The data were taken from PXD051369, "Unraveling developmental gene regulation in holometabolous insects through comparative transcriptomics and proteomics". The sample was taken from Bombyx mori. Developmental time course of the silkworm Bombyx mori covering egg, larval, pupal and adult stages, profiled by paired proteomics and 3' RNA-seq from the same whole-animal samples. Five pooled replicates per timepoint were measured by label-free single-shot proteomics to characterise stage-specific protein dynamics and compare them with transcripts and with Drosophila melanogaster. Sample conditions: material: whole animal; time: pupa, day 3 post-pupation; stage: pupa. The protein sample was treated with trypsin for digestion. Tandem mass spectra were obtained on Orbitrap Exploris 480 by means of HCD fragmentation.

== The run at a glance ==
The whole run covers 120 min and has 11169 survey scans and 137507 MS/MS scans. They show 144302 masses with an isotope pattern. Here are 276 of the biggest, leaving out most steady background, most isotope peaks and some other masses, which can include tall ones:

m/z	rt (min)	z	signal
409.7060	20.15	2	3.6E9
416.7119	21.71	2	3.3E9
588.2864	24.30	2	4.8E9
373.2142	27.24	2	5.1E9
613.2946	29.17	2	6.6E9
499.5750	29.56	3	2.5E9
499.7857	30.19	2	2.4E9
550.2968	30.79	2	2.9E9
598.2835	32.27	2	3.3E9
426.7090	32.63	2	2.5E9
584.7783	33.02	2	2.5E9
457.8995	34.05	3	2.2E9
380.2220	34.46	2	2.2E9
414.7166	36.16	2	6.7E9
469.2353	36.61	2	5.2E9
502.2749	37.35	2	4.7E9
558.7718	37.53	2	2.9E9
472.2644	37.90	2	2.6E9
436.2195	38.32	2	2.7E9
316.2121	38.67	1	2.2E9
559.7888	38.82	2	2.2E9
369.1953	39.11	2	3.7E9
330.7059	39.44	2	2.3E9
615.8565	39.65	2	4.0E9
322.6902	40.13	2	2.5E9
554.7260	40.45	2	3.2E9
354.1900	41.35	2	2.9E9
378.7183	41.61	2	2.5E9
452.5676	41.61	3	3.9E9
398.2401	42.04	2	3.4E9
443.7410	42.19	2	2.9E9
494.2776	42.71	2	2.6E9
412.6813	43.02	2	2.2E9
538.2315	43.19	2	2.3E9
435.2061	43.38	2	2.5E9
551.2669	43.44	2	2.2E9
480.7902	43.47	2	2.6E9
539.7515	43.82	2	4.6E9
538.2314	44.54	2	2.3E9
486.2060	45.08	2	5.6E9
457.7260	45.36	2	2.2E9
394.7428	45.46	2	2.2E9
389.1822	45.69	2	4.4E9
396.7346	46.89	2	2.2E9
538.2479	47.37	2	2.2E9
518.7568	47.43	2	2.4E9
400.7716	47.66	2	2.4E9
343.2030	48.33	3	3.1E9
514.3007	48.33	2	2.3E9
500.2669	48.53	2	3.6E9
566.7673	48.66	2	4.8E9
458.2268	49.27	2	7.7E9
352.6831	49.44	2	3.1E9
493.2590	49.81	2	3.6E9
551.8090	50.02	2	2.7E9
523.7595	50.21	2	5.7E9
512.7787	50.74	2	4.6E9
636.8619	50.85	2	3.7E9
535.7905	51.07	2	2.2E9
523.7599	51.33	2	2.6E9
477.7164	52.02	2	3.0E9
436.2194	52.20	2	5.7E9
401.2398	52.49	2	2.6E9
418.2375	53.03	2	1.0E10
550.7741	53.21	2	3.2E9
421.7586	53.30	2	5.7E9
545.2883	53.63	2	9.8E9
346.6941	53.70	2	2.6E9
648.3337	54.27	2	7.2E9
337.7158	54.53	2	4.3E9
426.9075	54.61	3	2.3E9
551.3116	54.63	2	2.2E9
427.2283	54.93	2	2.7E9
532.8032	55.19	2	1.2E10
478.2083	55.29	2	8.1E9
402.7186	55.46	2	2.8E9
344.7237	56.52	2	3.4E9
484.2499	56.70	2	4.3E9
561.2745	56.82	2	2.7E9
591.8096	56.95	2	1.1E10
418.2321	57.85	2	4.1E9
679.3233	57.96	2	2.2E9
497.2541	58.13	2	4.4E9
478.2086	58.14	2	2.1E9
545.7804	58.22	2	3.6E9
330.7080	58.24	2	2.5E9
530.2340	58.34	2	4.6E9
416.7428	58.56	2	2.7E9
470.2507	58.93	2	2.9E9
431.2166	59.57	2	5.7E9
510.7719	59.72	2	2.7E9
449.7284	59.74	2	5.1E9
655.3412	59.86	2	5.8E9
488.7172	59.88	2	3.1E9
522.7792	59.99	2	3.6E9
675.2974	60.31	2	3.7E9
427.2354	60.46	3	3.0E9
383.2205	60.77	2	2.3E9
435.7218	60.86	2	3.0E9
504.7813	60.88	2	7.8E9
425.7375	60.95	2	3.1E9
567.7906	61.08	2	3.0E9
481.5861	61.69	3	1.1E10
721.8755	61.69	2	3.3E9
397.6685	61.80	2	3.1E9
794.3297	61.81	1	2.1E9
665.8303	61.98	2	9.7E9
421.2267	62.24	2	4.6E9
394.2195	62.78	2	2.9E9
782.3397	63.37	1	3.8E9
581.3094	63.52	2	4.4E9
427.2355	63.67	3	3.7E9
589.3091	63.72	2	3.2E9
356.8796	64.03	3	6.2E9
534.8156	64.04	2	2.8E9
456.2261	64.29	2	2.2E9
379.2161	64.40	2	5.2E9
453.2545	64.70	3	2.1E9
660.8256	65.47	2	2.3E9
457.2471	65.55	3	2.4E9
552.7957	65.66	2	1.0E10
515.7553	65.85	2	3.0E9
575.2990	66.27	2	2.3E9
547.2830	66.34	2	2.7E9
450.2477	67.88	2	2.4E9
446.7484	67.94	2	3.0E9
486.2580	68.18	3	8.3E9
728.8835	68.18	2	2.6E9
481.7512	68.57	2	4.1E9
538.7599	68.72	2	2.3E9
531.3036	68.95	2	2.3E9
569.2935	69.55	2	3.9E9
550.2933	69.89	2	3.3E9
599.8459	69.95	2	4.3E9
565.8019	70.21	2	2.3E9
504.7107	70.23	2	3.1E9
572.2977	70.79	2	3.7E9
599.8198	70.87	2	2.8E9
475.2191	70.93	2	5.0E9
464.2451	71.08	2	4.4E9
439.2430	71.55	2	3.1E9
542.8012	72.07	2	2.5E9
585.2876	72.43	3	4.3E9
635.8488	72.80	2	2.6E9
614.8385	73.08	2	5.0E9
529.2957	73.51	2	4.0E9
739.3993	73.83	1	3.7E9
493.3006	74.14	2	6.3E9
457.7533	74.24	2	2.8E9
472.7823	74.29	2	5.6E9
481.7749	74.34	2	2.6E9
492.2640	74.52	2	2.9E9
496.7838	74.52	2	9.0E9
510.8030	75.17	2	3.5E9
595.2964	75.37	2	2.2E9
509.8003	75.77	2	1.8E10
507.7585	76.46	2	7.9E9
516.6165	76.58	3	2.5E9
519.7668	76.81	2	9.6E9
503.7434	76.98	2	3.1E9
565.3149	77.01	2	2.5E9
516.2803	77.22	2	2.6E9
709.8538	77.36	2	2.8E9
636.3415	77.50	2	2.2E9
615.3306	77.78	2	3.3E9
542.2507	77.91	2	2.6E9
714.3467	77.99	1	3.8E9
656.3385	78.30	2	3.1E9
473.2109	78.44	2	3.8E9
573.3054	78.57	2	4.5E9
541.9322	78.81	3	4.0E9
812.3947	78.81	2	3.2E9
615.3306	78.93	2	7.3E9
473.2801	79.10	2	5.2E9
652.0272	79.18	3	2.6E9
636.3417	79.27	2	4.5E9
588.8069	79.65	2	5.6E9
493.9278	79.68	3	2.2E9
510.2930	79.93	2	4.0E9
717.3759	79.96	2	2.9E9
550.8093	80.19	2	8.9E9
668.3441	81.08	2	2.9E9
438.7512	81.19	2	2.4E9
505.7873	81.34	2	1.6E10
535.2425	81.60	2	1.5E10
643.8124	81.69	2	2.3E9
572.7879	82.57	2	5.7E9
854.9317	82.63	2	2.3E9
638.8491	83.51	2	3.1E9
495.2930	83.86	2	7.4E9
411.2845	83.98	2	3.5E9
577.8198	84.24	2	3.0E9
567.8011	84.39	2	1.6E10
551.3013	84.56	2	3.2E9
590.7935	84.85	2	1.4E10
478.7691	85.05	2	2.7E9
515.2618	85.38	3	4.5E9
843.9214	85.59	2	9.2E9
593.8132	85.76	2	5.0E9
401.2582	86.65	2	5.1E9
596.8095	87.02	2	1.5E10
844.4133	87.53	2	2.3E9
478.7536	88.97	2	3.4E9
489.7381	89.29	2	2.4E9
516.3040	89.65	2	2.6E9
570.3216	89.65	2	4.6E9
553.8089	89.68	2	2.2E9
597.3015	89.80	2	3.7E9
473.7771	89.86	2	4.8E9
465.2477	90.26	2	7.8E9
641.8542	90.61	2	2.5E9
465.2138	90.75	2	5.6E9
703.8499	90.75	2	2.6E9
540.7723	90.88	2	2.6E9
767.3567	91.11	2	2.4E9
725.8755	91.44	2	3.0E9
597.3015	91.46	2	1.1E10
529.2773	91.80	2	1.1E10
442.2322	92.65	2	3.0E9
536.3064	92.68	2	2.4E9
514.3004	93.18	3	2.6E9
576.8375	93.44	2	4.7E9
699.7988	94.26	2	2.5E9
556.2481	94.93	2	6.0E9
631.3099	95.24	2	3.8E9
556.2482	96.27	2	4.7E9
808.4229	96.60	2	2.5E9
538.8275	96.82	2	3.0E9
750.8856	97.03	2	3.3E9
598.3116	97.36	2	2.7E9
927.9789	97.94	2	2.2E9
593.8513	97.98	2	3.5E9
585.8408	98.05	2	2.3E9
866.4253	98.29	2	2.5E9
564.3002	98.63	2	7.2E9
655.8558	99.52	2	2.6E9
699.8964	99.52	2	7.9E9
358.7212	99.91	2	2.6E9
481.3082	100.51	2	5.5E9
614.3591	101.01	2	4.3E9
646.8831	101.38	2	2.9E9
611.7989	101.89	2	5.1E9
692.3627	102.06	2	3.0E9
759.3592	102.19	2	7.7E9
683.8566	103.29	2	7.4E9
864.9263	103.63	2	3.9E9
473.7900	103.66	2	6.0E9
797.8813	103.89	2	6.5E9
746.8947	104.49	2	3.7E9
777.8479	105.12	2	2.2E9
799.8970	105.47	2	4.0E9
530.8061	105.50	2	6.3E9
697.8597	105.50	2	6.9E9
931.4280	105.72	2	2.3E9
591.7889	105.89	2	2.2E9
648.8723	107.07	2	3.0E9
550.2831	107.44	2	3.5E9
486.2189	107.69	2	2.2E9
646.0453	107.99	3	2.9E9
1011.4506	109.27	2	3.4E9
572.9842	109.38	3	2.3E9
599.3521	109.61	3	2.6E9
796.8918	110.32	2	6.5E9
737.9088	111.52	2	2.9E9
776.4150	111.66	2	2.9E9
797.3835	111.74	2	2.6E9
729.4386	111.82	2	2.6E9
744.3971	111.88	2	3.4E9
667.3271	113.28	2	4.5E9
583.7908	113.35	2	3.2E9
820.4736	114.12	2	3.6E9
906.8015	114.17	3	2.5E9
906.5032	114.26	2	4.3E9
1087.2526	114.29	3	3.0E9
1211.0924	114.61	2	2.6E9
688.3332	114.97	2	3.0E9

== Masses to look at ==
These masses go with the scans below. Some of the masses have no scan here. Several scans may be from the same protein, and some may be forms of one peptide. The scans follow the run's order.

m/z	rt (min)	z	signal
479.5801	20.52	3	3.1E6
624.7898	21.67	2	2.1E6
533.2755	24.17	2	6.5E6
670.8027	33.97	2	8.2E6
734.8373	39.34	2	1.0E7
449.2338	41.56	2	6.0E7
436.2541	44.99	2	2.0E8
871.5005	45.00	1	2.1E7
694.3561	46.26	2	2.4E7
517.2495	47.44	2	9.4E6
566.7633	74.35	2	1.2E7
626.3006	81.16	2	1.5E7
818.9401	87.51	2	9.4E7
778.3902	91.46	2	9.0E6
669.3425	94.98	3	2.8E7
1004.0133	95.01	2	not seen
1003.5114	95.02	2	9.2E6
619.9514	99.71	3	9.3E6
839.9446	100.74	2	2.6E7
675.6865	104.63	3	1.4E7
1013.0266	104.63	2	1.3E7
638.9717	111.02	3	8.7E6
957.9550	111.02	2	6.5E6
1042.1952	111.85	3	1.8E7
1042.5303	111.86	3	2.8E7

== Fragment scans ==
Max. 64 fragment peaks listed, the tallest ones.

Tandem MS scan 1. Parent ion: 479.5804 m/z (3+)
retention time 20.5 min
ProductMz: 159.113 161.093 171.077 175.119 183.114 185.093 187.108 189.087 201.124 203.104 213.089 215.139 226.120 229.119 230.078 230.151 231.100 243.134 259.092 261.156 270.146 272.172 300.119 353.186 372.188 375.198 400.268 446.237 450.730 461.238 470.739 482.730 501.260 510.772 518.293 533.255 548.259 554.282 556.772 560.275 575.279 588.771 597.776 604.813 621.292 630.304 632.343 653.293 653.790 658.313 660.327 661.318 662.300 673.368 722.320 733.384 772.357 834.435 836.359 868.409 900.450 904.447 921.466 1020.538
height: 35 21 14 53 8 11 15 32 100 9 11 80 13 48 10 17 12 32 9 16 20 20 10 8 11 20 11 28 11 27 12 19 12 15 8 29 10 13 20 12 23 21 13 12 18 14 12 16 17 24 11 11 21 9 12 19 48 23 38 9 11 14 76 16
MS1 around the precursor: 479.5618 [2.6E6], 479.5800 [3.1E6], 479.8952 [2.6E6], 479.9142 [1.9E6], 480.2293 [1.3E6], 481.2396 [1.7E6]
Best hit: VETSVSTTNKENK
Chance of being right: 0.99
Source protein: Venom dipeptidyl peptidase 4 (100270778, A0A8R2R648)
Fragment annotation: 201.124 a2, 229.119 b2, 261.156 y2, 372.188 y3-H2O, 461.238 y8++, 510.772 y9++, 518.293 y4, 554.282 y10++, 604.813 y11++, 632.343 y5, 660.327 y12-H2O++, 733.384 y6, 834.435 y7, 904.447 y8-NH3, 921.466 y8, 1020.538 y9
Likely co-fragmented peptide: LEETKNM(+15.99)EAAER (3+), giving 175.119 y1, 243.134 b2, 375.198 y3, 446.237 y4, 575.279 y5, 722.320 y6, 836.359 y7

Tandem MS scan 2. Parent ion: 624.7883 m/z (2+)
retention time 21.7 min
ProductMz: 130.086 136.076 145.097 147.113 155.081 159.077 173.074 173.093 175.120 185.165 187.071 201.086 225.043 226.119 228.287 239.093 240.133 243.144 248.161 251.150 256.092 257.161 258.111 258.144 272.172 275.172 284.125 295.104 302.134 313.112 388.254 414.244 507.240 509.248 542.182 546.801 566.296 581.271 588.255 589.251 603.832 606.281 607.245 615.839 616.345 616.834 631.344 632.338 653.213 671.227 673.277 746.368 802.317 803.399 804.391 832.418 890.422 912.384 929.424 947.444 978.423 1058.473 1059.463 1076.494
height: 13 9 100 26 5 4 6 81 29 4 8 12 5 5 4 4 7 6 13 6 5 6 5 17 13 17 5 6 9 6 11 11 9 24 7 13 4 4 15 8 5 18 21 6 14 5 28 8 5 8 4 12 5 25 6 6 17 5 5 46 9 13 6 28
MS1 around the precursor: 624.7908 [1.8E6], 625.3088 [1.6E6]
Best hit: TAEGSGDGGEIQK
Chance of being right: 0.99
Source protein: Venom dipeptidyl peptidase 4 (100270778, A0A8R2R648)
Fragment annotation: 130.086 y1-NH3, 145.097 a2, 147.113 y1, 155.081 b2-H2O, 159.077 internal EG-CO, 173.093 b2, 187.071 internal EG, 201.086 internal AE, 257.161 y2-H2O, 258.111 internal AEG, 258.144 y2-NH3, 275.172 y2, 284.125 b3-H2O, 302.134 b3, 388.254 y3, 631.344 y6, 746.368 y7, 803.399 y8, 890.422 y9, 947.444 y10, 1058.473 y11-H2O, 1059.463 y11-NH3, 1076.494 y11

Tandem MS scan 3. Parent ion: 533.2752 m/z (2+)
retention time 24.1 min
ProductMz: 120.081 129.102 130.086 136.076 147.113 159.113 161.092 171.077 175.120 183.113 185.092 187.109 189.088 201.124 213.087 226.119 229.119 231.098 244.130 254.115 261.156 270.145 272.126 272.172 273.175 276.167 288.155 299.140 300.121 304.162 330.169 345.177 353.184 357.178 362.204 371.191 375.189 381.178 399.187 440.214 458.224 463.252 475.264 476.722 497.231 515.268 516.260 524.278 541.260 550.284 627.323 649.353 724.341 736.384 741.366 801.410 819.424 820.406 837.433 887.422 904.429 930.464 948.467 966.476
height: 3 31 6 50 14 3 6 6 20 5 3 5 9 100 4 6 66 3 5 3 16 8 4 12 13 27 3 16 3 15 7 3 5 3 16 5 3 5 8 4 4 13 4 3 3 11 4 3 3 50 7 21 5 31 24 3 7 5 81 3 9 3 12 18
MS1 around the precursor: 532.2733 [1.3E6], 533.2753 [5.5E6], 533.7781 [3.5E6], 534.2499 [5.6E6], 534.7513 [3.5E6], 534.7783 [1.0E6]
Compared with scan 1, this peptide measures about 371.18 Da lighter. Recurring here: scan 1's b2 and y2. Shifted by that mass: scan 1's y4 to 147.113 (y1 here), y6 to 362.204 (y3 here), y7 to 463.252 (y4 here), y8 to 550.284 (y5 here), y9 to 649.353 (y6 here).
Best hit: VETSVSTTNK
Chance of being right: 0.99
Source protein: Venom dipeptidyl peptidase 4 (100270778, A0A8R2R648)
Fragment annotation: 129.102 y1-H2O, 130.086 y1-NH3, 147.113 y1, 159.113 internal SV-CO, 161.092 internal TS-CO, 171.077 internal TS-H2O, 187.109 internal SV, 189.088 internal TS, 201.124 a2, 213.087 internal ET-H2O, 229.119 b2, 231.098 internal ET, 244.130 y2-NH3, 261.156 y2, 270.145 internal TSV-H2O, 288.155 internal TSV, 330.169 b3, 345.177 y3-NH3, 362.204 y3, 375.189 internal TSVS, 399.187 b4-H2O, 463.252 y4, 550.284 y5, 649.353 y6, 736.384 y7, 819.424 y8-H2O, 820.406 y8-NH3, 837.433 y8, 948.467 y9-H2O, 966.476 y9

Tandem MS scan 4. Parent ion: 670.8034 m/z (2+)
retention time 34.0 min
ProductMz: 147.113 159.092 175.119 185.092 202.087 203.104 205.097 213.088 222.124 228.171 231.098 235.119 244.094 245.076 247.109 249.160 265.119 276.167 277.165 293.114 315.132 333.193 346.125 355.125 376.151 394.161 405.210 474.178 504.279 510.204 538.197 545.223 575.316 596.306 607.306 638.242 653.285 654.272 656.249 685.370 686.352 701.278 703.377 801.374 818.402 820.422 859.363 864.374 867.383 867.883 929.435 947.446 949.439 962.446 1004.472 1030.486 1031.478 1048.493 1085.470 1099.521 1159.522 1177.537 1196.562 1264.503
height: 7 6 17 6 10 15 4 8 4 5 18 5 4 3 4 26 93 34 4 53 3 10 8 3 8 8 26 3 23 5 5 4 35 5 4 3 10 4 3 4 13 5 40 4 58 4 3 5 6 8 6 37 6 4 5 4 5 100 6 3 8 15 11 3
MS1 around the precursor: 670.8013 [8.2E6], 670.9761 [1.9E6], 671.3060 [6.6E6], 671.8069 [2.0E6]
Best hit: YETEDQAVETR
Chance of being right: 0.99
Source protein: Venom dipeptidyl peptidase 4 (100270778, A0A8R2R648)
Fragment annotation: 175.119 y1, 203.104 internal ET-CO, 213.088 internal ET-H2O, 231.098 internal ET, 244.094 internal DQ, 245.076 internal ED, 265.119 a2, 276.167 y2, 293.114 b2, 315.132 internal DQA, 346.125 internal TED, 376.151 b3-H2O, 394.161 b3, 405.210 y3, 504.279 y4, 575.316 y5, 685.370 y6-H2O, 686.352 y6-NH3, 703.377 y6, 801.374 y7-NH3, 818.402 y7, 929.435 y8-H2O, 947.446 y8, 1030.486 y9-H2O, 1048.493 y9, 1159.522 y10-H2O, 1177.537 y10

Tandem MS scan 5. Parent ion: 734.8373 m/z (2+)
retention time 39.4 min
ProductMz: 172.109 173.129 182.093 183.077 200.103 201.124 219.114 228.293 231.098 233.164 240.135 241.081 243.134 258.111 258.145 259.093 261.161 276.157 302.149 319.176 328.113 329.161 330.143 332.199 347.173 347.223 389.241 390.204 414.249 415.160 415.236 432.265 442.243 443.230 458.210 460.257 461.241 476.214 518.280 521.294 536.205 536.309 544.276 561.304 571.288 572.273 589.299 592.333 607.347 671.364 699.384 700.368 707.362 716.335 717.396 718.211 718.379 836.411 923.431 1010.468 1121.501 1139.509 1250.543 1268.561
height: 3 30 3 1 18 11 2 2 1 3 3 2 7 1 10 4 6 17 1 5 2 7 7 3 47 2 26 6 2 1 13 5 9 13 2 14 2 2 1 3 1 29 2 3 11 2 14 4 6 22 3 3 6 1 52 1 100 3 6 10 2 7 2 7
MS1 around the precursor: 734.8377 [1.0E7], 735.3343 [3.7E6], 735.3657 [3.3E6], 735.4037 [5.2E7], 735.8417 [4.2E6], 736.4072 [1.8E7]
Best hit: SIEESSEDASSSIK
Chance of being right: 0.99
Source protein: Venom dipeptidyl peptidase 4 (100270778, A0A8R2R648)
Fragment annotation: 173.129 a2, 201.124 b2, 521.294 y5, 592.333 y6, 707.362 y7, 836.411 y8, 923.431 y9, 1010.468 y10, 1121.501 y11-H2O, 1139.509 y11, 1250.543 y12-H2O, 1268.561 y12

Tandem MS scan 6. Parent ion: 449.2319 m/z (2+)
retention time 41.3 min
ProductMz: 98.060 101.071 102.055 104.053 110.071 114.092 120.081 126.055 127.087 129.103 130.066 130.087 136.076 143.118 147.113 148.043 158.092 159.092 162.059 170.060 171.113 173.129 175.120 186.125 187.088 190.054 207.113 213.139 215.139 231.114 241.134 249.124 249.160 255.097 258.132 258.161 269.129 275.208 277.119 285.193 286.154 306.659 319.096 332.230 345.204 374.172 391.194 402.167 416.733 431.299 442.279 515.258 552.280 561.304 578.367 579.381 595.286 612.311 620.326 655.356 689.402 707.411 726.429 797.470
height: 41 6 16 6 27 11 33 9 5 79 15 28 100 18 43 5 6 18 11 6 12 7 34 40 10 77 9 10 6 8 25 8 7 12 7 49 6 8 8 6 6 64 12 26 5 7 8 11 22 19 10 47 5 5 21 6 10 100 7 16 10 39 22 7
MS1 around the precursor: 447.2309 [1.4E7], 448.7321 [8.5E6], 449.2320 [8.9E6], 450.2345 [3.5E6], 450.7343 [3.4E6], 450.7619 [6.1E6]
Best hit: WVPPNER
Chance of being right: 0.95
Source protein: Major facilitator superfamily (MFS) profile domain-containing protein (A0A8R2HPV6)
Fragment annotation: 102.055 E immonium, 158.092 y1-NH3, 159.092 W immonium, 175.120 y1, 249.124 y4-H2O++, 258.132 y4++, 258.161 a2, 286.154 b2, 306.659 y5++, 515.258 y4, 595.286 y5-NH3, 612.311 y5

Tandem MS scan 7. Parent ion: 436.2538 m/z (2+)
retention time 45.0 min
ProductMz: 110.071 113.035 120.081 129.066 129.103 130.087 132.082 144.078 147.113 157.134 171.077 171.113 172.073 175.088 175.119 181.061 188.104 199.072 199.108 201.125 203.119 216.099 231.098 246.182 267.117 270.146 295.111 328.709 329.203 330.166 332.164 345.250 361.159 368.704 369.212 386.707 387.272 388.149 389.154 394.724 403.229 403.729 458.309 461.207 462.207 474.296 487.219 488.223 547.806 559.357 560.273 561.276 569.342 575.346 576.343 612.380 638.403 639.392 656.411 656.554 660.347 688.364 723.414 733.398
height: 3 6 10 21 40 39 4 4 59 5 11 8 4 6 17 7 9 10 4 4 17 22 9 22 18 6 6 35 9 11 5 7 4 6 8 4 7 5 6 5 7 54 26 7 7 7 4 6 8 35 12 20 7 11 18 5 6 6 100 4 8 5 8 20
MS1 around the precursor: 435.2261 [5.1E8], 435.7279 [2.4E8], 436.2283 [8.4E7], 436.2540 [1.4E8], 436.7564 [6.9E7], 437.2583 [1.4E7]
Best hit: TNPTAVLR
Chance of being right: 0.99
Source protein: Venom dipeptidyl peptidase 4 (100270778, A0A8R2R648)
Fragment annotation: 175.119 y1, 188.104 a2, 199.072 b2-NH3, 216.099 b2, 270.146 internal PTA, 328.709 y6++, 369.212 internal PTAV, 387.272 y3, 458.309 y4, 559.357 y5, 638.403 y6-H2O, 656.411 y6

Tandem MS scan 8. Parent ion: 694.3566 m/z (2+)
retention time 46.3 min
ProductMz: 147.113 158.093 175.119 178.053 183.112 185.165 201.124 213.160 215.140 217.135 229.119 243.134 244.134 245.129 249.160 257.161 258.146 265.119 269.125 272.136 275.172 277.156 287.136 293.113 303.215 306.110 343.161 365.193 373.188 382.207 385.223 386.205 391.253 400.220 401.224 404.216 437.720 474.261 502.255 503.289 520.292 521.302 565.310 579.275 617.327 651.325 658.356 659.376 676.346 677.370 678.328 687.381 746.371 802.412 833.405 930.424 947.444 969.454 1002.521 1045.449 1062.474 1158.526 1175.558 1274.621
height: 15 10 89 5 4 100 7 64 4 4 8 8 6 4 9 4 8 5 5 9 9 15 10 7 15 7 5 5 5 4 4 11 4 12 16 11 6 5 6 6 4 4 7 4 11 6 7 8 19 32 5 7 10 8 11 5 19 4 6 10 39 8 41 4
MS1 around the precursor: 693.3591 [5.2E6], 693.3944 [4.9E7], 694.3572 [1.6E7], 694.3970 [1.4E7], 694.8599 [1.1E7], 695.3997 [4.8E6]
Best hit: IVIDNSENVEQK
Chance of being right: 0.99
Source protein: Venom dipeptidyl peptidase 4 (100270778, A0A8R2R648)
Fragment annotation: 147.113 y1, 185.165 a2, 201.124 internal ID-CO, 213.160 b2, 229.119 internal ID, 257.161 y2-H2O, 258.146 y2-NH3, 275.172 y2, 343.161 internal IDN, 386.205 y3-H2O, 404.216 y3, 503.289 y4, 579.275 y10-H2O++, 617.327 y5, 746.371 y6, 833.405 y7, 930.424 y8-NH3, 947.444 y8, 1045.449 y9-NH3, 1062.474 y9, 1158.526 y10-NH3, 1175.558 y10, 1274.621 y11

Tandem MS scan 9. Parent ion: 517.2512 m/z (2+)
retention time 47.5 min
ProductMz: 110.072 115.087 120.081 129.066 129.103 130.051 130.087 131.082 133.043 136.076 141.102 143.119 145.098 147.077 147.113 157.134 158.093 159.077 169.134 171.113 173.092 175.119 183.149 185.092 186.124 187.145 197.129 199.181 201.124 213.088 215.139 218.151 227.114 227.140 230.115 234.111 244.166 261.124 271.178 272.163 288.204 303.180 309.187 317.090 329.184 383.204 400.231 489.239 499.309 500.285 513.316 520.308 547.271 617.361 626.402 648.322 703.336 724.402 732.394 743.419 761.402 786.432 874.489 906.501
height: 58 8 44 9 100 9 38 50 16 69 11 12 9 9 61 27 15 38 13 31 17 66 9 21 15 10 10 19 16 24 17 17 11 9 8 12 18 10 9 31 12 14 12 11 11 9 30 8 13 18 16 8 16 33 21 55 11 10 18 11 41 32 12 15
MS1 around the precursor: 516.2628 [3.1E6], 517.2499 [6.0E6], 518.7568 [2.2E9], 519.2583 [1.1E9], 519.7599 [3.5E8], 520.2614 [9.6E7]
Best hit: SC(+57.02)C(+57.02)IIPQR
Chance of being right: 0.90
Source protein: Major facilitator superfamily (MFS) profile domain-containing protein (A0A8R2HPV6)
Fragment annotation: 133.043 C(cam) immonium, 158.093 y1-NH3, 175.119 y1, 303.180 y2, 383.204 y3-NH3, 400.231 y3, 513.316 y4, 626.402 y5, 786.432 y6
Likely co-fragmented peptide: SALLTAEEAK (2+), giving 147.113 y1, 159.077 b2, 218.151 y2, 272.163 b3, 547.271 y5, 648.322 y6, 761.402 y7, 874.489 y8

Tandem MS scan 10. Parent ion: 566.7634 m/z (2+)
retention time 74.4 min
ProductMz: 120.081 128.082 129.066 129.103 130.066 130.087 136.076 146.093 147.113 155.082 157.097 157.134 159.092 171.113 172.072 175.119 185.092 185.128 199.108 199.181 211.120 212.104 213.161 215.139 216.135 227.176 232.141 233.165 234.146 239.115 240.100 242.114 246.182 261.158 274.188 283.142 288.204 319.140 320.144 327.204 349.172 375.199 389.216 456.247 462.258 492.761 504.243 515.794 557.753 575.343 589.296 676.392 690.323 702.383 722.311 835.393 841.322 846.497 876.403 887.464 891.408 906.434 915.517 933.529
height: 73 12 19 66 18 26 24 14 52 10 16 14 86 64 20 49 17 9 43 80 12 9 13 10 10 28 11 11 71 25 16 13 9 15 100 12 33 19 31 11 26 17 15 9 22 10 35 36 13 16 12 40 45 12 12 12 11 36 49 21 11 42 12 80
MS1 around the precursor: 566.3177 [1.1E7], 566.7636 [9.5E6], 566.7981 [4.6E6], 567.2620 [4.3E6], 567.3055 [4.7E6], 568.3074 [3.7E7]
Best hit: QQWWDDVR
Chance of being right: 0.99
Source protein: Major facilitator superfamily (MFS) profile domain-containing protein (A0A8R2HPV6)
Fragment annotation: 159.092 W immonium, 175.119 y1, 239.115 b2-H2O, 240.100 b2-NH3, 274.188 y2, 389.216 y3, 504.243 y4, 557.753 p-H2O++, 690.323 y5, 841.322 b6-H2O, 876.403 y6
Likely co-fragmented peptide: TPSGLTLLDSK (2+), giving 147.113 y1, 199.108 b2, 234.146 y2, 349.172 y3, 456.247 b5, 462.258 y4, 575.343 y5, 676.392 y6, 846.497 y8, 933.529 y9

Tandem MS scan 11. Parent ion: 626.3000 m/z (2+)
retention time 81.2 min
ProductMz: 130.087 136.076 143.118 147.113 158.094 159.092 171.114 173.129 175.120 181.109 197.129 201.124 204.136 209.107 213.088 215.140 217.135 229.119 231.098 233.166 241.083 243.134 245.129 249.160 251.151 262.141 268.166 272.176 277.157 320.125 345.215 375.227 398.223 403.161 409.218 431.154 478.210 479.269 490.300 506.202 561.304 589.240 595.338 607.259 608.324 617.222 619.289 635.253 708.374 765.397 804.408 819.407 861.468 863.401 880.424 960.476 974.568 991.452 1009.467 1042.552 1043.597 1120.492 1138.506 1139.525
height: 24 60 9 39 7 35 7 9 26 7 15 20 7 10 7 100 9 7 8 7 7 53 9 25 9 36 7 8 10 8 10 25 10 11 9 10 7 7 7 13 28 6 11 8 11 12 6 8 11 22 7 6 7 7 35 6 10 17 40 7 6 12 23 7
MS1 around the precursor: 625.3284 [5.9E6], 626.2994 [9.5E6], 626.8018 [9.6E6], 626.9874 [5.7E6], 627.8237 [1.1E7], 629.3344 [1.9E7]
Best hit: IEEN(+0.98)GFWIDK
Chance of being right: 0.99
Source protein: Venom dipeptidyl peptidase 4 (100270778, A0A8R2R648)
Fragment annotation: 130.087 y1-NH3, 147.113 y1, 159.092 W immonium, 201.124 internal ID-CO, 215.140 a2, 229.119 internal ID, 243.134 b2, 262.141 y2, 320.125 internal N(+0.98)GF, 375.227 y3, 506.202 internal N(+0.98)GFW, 561.304 y4, 708.374 y5, 765.397 y6, 863.401 y7-NH3, 880.424 y7, 991.452 y8-H2O, 1009.467 y8, 1120.492 y9-H2O, 1138.506 y9

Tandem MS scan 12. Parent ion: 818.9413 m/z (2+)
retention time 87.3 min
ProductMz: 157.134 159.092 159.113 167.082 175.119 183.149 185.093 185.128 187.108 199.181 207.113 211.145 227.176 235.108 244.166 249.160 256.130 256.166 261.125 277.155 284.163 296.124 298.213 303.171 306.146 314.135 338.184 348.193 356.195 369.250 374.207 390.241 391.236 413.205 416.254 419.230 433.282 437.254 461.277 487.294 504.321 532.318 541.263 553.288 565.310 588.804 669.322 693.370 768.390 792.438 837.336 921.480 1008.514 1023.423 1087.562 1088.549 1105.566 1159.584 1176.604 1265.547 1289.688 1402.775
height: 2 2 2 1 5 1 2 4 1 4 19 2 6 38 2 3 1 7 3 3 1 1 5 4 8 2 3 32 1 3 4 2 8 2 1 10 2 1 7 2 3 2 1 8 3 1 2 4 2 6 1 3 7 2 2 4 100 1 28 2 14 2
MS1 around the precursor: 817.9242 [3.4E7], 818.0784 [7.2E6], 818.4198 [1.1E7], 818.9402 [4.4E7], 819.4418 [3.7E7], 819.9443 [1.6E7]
Best hit: AYILAPSEVQQVYR
Chance of being right: 0.99
Source protein: Venom dipeptidyl peptidase 4 (100270778, A0A8R2R648)
Fragment annotation: 157.134 internal LA-CO, 167.082 internal PS-H2O, 175.119 y1, 185.093 internal PS, 185.128 internal LA, 199.181 internal IL-CO, 207.113 a2, 227.176 internal IL, 235.108 b2, 249.160 internal YI-CO, 256.130 internal APS, 277.155 internal YI, 296.124 internal PSE-H2O, 298.213 internal ILA, 314.135 internal PSE, 338.184 y2, 348.193 b3, 356.195 internal VQQ, 390.241 internal YIL, 413.205 internal PSEV, 433.282 a4, 437.254 y3, 461.277 b4, 504.321 a5, 532.318 b5, 541.263 internal PSEVQ, 553.288 y9++, 565.310 y4, 588.804 y10++, 669.322 internal PSEVQQ, 693.370 y5, 792.438 y6, 921.480 y7, 1008.514 y8, 1087.562 y9-H2O, 1088.549 y9-NH3, 1105.566 y9, 1159.584 y10-NH3, 1176.604 y10, 1289.688 y11, 1402.775 y12

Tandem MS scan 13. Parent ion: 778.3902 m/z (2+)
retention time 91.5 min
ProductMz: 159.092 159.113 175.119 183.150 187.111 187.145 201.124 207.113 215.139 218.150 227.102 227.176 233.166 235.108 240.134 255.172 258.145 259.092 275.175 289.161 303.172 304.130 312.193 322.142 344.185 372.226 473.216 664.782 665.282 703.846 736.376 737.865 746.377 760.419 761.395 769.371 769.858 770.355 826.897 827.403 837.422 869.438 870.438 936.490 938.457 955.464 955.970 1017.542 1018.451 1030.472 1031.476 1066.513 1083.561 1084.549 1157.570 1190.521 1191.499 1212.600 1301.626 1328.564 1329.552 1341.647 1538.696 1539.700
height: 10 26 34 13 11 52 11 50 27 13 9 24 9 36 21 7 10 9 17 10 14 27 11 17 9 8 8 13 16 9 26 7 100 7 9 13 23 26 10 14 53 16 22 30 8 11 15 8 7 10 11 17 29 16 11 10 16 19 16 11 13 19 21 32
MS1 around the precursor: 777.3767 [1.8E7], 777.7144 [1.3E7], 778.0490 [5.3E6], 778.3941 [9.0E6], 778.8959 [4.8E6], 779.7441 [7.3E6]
Best hit: TLEEFVTGQFTQR
Chance of being right: 0.99
Source protein: Venom dipeptidyl peptidase 4 (100270778, A0A8R2R648)
Fragment annotation: 175.119 y1, 187.145 a2, 215.139 b2, 240.134 internal VTG-H2O, 258.145 internal VTG, 344.185 b3, 736.376 y6, 837.422 y7, 936.490 y8, 1083.561 y9, 1212.600 y10, 1341.647 y11

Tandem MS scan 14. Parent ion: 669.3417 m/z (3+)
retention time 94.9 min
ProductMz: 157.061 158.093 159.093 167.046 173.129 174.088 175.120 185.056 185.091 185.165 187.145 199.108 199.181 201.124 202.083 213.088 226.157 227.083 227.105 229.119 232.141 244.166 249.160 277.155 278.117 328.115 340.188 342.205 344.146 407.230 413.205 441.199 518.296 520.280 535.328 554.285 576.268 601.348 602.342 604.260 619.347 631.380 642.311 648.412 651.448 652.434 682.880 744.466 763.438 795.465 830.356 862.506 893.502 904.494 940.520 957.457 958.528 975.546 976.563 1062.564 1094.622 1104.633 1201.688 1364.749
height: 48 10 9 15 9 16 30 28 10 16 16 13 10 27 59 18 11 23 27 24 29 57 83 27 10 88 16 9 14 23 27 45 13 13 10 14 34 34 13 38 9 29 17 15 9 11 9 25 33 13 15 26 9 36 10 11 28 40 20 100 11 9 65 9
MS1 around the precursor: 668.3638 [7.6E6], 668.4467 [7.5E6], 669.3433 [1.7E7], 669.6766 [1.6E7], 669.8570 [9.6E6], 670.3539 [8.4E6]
Best hit: SNPDDLYPELVDLKYPK
Chance of being right: 0.99
Source protein: Venom dipeptidyl peptidase 4 (100270778, A0A8R2R648)
Fragment annotation: 174.088 a2, 185.056 b2-NH3, 202.083 b2, 226.157 y2-H2O, 244.166 y2, 328.115 internal PDD, 340.188 internal PEL, 342.205 internal ELV, 344.146 internal DDL, 407.230 y3, 441.199 internal PDDL, 518.296 y4-NH3, 520.280 internal DLKY, 535.328 y4, 554.285 internal PELVD, 601.348 y10++, 604.260 internal PDDLY, 631.380 y5-NH3, 648.412 y5, 682.880 y11++, 763.438 y6, 862.506 y7, 1104.633 y9, 1201.688 y10, 1364.749 y11

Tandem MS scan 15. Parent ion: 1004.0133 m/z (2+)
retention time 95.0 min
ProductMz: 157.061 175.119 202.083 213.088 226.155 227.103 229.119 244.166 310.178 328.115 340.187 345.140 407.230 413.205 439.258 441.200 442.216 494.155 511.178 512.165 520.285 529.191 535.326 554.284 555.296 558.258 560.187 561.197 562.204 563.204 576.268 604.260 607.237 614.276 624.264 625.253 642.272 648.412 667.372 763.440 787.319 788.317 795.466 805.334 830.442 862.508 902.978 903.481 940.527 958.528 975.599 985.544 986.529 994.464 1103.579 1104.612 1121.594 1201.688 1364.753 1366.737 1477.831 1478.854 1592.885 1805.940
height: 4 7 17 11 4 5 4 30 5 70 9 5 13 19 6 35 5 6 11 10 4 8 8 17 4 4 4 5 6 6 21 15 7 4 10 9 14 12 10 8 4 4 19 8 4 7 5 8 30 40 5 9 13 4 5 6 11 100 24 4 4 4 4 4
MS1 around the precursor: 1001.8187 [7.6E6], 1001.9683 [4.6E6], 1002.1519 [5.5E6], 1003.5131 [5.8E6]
Best hit: SNPDDLYPELVDLKYPK selected as M+1
Chance of being right: 0.99
Source protein: Venom dipeptidyl peptidase 4 (100270778, A0A8R2R648)
Fragment annotation: 202.083 b2, 213.088 internal PD, 226.155 y2-H2O, 227.103 internal PE, 229.119 internal DL, 244.166 y2, 328.115 internal PDD, 340.187 internal PEL, 407.230 y3, 439.258 internal PELV, 441.200 internal PDDL, 511.178 b5-H2O, 512.165 b5-NH3, 529.191 b5, 535.326 y4, 554.284 internal PELVD, 604.260 internal PDDLY, 614.276 a6, 624.264 b6-H2O, 625.253 b6-NH3, 642.272 b6, 648.412 y5, 667.372 internal PELVDL, 763.440 y6, 787.319 b7-H2O, 788.317 b7-NH3, 805.334 b7, 862.508 y7, 902.978 y15++, 903.481 y15++ iso1, 975.599 y8, 1201.688 y10, 1364.753 y11, 1477.831 y12, 1592.885 y13

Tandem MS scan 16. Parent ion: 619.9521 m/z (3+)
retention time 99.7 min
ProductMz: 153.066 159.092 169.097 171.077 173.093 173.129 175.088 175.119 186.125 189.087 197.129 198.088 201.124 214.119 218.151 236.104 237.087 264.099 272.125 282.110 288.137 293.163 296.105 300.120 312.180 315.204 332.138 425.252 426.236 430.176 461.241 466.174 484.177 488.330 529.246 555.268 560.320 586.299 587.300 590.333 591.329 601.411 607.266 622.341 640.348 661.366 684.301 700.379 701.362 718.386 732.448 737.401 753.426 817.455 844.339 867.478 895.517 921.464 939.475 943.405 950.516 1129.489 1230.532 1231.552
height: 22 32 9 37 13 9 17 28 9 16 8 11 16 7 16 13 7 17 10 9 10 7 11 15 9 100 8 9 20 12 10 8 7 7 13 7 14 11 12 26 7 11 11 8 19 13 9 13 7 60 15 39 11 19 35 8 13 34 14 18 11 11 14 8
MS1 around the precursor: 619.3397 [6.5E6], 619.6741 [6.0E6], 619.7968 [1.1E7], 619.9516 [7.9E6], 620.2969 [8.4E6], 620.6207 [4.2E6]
Best hit: (+42.01)-IC(+57.02)NVVTWVC(+57.02)ENEHR
Chance of being right: 0.90
Source protein: Venom dipeptidyl peptidase 4 (100270778, A0A8R2R648)
Fragment annotation: 159.092 W immonium, 175.119 y1, 288.137 a2, 312.180 y2, 430.176 b3, 529.246 b4, 555.268 y4, 607.266 y9-NH3++, 684.301 y5, 844.339 y6, 943.405 y7, 1129.489 y8, 1230.532 y9

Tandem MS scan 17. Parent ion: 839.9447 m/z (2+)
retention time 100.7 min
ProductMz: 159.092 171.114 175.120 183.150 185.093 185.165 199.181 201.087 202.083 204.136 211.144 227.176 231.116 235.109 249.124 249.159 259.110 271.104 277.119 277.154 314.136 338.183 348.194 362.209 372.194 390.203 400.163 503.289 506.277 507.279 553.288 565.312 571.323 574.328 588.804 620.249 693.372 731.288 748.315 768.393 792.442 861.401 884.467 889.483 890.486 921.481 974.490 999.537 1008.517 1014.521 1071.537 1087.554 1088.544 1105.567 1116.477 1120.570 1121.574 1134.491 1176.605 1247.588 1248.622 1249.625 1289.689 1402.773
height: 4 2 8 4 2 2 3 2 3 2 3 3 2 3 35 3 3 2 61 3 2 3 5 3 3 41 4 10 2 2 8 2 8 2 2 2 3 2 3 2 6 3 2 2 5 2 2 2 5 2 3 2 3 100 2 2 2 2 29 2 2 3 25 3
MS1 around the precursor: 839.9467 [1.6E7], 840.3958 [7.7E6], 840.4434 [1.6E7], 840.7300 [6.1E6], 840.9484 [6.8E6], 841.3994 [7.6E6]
Compared with scan 12, the neutral mass is about 42.01 Da heavier. The peaks in common include that scan's y7, y8, y9, y9++, y10, y10++, y11 and y12. Shifted by that mass: that scan's b2 to 277.119, b3 to 390.203, b4 to 503.289, b5 to 574.328.
Best hit: (+42.01)-AYILAPSEVQQVYR
Chance of being right: 0.80
Source protein: Venom dipeptidyl peptidase 4 (100270778, A0A8R2R648), if the peptide is right
Fragment annotation: 175.120 y1, 185.093 internal PS, 199.181 internal IL-CO, 227.176 internal IL, 249.124 a2, 249.159 internal YI-CO, 259.110 b2-H2O, 277.119 b2, 277.154 internal YI, 314.136 internal PSE, 338.183 y2, 362.209 a3, 372.194 b3-H2O, 390.203 b3, 503.289 b4, 553.288 y9++, 565.312 y4, 574.328 b5, 588.804 y10++, 693.372 y5, 792.442 y6, 921.481 y7, 1008.517 y8, 1087.554 y9-H2O, 1088.544 y9-NH3, 1105.567 y9, 1176.605 y10, 1289.689 y11, 1402.773 y12

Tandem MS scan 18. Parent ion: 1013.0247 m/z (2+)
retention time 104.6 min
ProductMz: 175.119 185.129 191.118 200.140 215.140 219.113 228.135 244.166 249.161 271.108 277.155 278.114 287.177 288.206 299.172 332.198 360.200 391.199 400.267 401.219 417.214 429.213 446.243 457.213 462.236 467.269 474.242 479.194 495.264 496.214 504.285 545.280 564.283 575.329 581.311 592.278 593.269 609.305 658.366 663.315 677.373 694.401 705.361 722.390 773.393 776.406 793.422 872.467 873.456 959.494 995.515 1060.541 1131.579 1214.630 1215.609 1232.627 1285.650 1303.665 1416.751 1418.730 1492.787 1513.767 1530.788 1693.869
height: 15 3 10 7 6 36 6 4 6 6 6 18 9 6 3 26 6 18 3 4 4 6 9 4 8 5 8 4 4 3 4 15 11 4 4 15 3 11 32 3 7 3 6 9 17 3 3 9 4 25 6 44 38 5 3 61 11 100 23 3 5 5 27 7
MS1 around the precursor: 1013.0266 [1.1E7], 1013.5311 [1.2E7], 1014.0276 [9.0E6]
Best hit: FALYNIATATSVDIANGQR
Chance of being right: 0.99
Source protein: Venom dipeptidyl peptidase 4 (100270778, A0A8R2R648)
Fragment annotation: 175.119 y1, 185.129 internal AL, 191.118 a2, 200.140 internal NI-CO, 219.113 b2, 228.135 internal NI, 249.161 internal LY-CO, 277.155 internal LY, 278.114 internal YN, 299.172 internal NIA, 332.198 b3, 360.200 y3, 391.199 internal LYN, 457.213 y4-NH3, 462.236 internal ALYN, 467.269 a4, 474.242 y4, 495.264 b4, 504.285 internal LYNI, 545.280 y5, 581.311 a5, 592.278 b5-NH3, 609.305 b5, 658.366 y6, 705.361 b6-NH3, 722.390 b6, 773.393 y7, 776.406 b7-NH3, 793.422 b7, 872.467 y8, 959.494 y9, 1060.541 y10, 1131.579 y11, 1215.609 y12-NH3, 1232.627 y12, 1285.650 y13-H2O, 1303.665 y13, 1416.751 y14, 1513.767 y15-NH3, 1530.788 y15, 1693.869 y16

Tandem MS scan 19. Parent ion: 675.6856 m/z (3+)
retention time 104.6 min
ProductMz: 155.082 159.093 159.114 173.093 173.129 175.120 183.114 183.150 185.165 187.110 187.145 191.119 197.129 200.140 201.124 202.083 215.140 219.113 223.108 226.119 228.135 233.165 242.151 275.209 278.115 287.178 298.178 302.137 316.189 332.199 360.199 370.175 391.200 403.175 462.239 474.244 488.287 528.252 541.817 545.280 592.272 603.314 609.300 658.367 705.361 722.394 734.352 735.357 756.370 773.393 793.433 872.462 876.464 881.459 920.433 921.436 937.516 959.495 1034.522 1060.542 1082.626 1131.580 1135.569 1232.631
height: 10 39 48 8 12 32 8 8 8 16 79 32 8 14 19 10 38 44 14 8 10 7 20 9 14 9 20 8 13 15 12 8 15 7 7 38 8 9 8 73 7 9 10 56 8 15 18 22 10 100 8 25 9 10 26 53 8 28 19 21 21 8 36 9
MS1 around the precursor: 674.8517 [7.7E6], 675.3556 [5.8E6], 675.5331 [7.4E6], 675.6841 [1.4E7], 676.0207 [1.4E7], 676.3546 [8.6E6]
The same neutral mass as scan 18, at another charge and at about the same time. Shared peaks include that scan's y5, y6, y7, y8, y9, y10, y11 and y12.
Best hit: FALYNIATATSVDIANGQR
Chance of being right: 0.99
Source protein: Venom dipeptidyl peptidase 4 (100270778, A0A8R2R648)
Fragment annotation: 155.082 internal AT-H2O, 159.114 internal SV-CO, 173.093 internal AT, 175.120 y1, 187.110 internal SV, 191.119 a2, 200.140 internal NI-CO, 219.113 b2, 228.135 internal NI, 278.115 internal YN, 302.137 internal SVD, 332.199 b3, 360.199 y3, 391.200 internal LYN, 462.239 internal ALYN, 474.244 y4, 528.252 y5-NH3, 545.280 y5, 609.300 b5, 658.367 y6, 705.361 b6-NH3, 722.394 b6, 756.370 y7-NH3, 773.393 y7, 793.433 b7, 872.462 y8, 876.464 b8-H2O, 959.495 y9, 1060.542 y10, 1131.580 y11, 1232.631 y12
Likely co-fragmented peptide: TLTLWMDDVVR (2+), giving 215.140 b2, 316.189 b3, 488.287 y4, 603.314 y5, 734.352 y6, 920.433 y7

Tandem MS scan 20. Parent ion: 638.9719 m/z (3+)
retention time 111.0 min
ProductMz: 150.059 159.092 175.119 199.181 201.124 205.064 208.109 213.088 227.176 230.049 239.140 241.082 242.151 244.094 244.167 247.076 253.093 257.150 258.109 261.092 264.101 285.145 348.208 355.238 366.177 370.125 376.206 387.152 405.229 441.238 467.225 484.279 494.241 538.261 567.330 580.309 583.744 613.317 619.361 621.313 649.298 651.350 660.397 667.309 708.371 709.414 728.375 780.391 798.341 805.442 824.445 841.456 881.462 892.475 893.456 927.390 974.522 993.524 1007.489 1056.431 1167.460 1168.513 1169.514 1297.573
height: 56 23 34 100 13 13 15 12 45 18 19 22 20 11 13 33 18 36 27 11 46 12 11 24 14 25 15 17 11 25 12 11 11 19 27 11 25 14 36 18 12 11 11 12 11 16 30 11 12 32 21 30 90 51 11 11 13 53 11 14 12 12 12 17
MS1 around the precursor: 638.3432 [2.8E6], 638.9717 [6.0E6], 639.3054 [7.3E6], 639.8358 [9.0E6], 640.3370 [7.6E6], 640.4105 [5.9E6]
Best hit: LLQEEMEATLHDIQNM
Chance of being right: 0.90
Source protein: Isoform 2 of Tropomyosin-2 (Q1HPQ0-2)
Fragment annotation: 150.059 y1, 199.181 a2, 227.176 b2, 247.076 y2-NH3, 264.101 y2, 355.238 b3, 366.177 internal LHD, 387.152 internal QEE, 467.225 internal TLHD, 484.279 b4, 494.241 internal HDIQ, 613.317 b5

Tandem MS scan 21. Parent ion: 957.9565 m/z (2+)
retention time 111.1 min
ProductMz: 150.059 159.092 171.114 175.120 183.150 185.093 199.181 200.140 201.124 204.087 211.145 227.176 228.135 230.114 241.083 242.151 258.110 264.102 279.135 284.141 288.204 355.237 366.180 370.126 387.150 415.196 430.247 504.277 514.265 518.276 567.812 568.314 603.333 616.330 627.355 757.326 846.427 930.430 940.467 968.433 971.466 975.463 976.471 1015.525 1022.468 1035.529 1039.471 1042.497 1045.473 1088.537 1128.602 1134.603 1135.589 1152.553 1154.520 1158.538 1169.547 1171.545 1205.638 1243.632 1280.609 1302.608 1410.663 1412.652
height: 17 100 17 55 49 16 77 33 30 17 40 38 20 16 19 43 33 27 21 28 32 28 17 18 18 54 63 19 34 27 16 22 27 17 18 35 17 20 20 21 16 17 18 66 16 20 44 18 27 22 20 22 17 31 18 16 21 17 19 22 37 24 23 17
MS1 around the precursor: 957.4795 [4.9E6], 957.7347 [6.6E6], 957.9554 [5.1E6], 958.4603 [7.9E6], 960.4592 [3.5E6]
The same neutral mass as scan 20, in a different charge state and at about the same time. Shared peaks include scan 20's b2, b3, y1 and y2.
Best hit: LLQEEMEATLHDIQNM
Chance of being right: 0.99
Source protein: Isoform 2 of Tropomyosin-2 (Q1HPQ0-2)
Fragment annotation: 150.059 y1, 199.181 a2, 227.176 b2, 264.102 y2, 355.237 b3, 366.180 internal LHD, 387.150 internal QEE, 757.326 y6, 971.466 y8, 1042.497 y9, 1154.520 y10-NH3, 1171.545 y10, 1410.663 b12

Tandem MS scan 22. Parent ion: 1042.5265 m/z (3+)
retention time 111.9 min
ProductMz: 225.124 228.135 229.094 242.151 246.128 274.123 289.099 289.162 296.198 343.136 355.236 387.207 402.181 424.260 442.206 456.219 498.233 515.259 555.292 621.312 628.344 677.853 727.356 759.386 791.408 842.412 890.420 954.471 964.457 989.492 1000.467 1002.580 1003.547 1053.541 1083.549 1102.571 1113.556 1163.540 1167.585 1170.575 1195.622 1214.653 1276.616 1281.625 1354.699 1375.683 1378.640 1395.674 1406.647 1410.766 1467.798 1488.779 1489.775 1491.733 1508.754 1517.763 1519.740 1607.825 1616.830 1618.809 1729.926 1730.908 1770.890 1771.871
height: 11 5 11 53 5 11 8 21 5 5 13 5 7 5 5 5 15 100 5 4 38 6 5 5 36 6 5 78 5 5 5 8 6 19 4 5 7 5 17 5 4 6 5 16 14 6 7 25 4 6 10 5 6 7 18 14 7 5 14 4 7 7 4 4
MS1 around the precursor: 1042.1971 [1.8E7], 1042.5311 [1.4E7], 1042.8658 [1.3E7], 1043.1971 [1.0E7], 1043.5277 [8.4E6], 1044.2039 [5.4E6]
Best hit: LQLC(+57.02)IFGGGHSLAYVLNNNVYYLPENR selected as M+1
Chance of being right: 0.99
Source protein: Venom dipeptidyl peptidase 4 (100270778, A0A8R2R648)
Fragment annotation: 225.124 b2-NH3, 228.135 internal LN, 229.094 internal NN, 242.151 b2, 246.128 internal LC(+57.02)-CO, 274.123 internal LC(+57.02), 289.162 y2, 343.136 internal NNN, 355.236 b3, 387.207 internal LC(+57.02)I, 402.181 internal QLC(+57.02), 442.206 internal NNNV, 456.219 internal LNNN, 677.853 b13++, 759.386 b14++, 791.408 y6, 954.471 y7, 1053.541 y8, 1083.549 b10, 1167.585 y9, 1170.575 b11, 1281.625 y10, 1354.699 b13, 1378.640 y11-NH3, 1395.674 y11, 1489.775 a14, 1491.733 y12-NH3, 1508.754 y12, 1517.763 b14, 1607.825 y13, 1616.830 b15, 1729.926 b16, 1770.890 y14

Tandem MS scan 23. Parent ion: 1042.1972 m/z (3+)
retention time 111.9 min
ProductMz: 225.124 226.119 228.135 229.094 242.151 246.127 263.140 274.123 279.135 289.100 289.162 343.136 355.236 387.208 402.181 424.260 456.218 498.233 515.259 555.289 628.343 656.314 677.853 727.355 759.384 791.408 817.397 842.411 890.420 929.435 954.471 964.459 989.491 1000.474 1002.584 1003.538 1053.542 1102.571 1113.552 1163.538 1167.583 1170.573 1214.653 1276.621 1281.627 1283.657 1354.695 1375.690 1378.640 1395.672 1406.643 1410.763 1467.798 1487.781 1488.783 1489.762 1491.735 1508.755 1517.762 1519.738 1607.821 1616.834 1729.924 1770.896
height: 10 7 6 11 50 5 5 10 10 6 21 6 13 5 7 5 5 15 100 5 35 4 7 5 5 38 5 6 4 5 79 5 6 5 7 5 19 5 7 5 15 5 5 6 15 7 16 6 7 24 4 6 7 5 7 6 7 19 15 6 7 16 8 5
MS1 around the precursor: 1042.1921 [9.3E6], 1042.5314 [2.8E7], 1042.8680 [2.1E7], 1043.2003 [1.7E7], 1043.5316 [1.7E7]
Best hit: LQLC(+57.02)IFGGGHSLAYVLNNNVYYLPENR
Chance of being right: 0.99
Source protein: Venom dipeptidyl peptidase 4 (100270778, A0A8R2R648)
Fragment annotation: 225.124 b2-NH3, 228.135 internal LN, 229.094 internal NN, 242.151 b2, 246.127 internal LC(+57.02)-CO, 263.140 internal YV, 274.123 internal LC(+57.02), 289.162 y2, 343.136 internal NNN, 355.236 b3, 387.208 internal LC(+57.02)I, 402.181 internal QLC(+57.02), 456.218 internal LNNN, 677.853 b13++, 759.384 b14++, 791.408 y6, 954.471 y7, 1053.542 y8, 1167.583 y9, 1170.573 b11, 1281.627 y10, 1283.657 b12, 1354.695 b13, 1378.640 y11-NH3, 1395.672 y11, 1489.762 a14, 1491.735 y12-NH3, 1508.755 y12, 1517.762 b14, 1607.821 y13, 1616.834 b15, 1729.924 b16, 1770.896 y14

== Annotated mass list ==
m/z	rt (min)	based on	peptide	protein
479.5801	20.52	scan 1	VETSVSTTNKENK	Venom dipeptidyl peptidase 4 (A0A8R2R648)
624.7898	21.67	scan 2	TAEGSGDGGEIQK	Venom dipeptidyl peptidase 4 (A0A8R2R648)
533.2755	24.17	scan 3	VETSVSTTNK	Venom dipeptidyl peptidase 4 (A0A8R2R648)
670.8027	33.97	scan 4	YETEDQAVETR	Venom dipeptidyl peptidase 4 (A0A8R2R648)
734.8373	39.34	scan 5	SIEESSEDASSSIK	Venom dipeptidyl peptidase 4 (A0A8R2R648)
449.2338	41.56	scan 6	WVPPNER	Major facilitator superfamily (MFS) profile domain-containing protein (A0A8R2HPV6)
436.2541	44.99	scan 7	TNPTAVLR	Venom dipeptidyl peptidase 4 (A0A8R2R648)
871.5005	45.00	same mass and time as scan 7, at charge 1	TNPTAVLR	Venom dipeptidyl peptidase 4 (A0A8R2R648)
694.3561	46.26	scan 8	IVIDNSENVEQK	Venom dipeptidyl peptidase 4 (A0A8R2R648)
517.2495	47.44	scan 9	SC(+57.02)C(+57.02)IIPQR	Major facilitator superfamily (MFS) profile domain-containing protein (A0A8R2HPV6)
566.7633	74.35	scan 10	QQWWDDVR	Major facilitator superfamily (MFS) profile domain-containing protein (A0A8R2HPV6)
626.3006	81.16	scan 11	IEEN(+0.98)GFWIDK	Venom dipeptidyl peptidase 4 (A0A8R2R648)
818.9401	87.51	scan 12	AYILAPSEVQQVYR	Venom dipeptidyl peptidase 4 (A0A8R2R648)
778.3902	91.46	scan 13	TLEEFVTGQFTQR	Venom dipeptidyl peptidase 4 (A0A8R2R648)
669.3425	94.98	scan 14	SNPDDLYPELVDLKYPK	Venom dipeptidyl peptidase 4 (A0A8R2R648)
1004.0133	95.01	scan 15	SNPDDLYPELVDLKYPK selected as M+1	Venom dipeptidyl peptidase 4 (A0A8R2R648)
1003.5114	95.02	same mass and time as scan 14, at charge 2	SNPDDLYPELVDLKYPK	Venom dipeptidyl peptidase 4 (A0A8R2R648)
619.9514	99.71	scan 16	(+42.01)-IC(+57.02)NVVTWVC(+57.02)ENEHR	Venom dipeptidyl peptidase 4 (A0A8R2R648)
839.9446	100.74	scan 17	(+42.01)-AYILAPSEVQQVYR (uncertain)	Venom dipeptidyl peptidase 4 (A0A8R2R648), if the peptide is right
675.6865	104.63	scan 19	FALYNIATATSVDIANGQR	Venom dipeptidyl peptidase 4 (A0A8R2R648)
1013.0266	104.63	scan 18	FALYNIATATSVDIANGQR	Venom dipeptidyl peptidase 4 (A0A8R2R648)
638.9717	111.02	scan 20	LLQEEMEATLHDIQNM	Isoform 2 of Tropomyosin-2 (Q1HPQ0-2)
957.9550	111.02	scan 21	LLQEEMEATLHDIQNM	Isoform 2 of Tropomyosin-2 (Q1HPQ0-2)
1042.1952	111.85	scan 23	LQLC(+57.02)IFGGGHSLAYVLNNNVYYLPENR	Venom dipeptidyl peptidase 4 (A0A8R2R648)
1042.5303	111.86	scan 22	LQLC(+57.02)IFGGGHSLAYVLNNNVYYLPENR selected as M+1	Venom dipeptidyl peptidase 4 (A0A8R2R648)

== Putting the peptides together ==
- Scans 1, 2, 3, 4, 5, 7, 8, 11, 12, 13, 14, 15, 16, 18, 19, 22 and 23: 14 peptides of Venom dipeptidyl peptidase 4 (100270778, A0A8R2R648). These scans cover residues 84-96, 189-215, 544-555, 630-639, 648-658, 867-879, 935-948, 955-1000, 1066-1082, 1086-1093 and 1150-1163 of its 1590 residues. Scan 17 may belong here too.
- Scans 6, 9 and 10: 3 peptides of Major facilitator superfamily (MFS) profile domain-containing protein (A0A8R2HPV6). These scans cover residues 34-41, 194-200 and 490-497 of its 527 residues.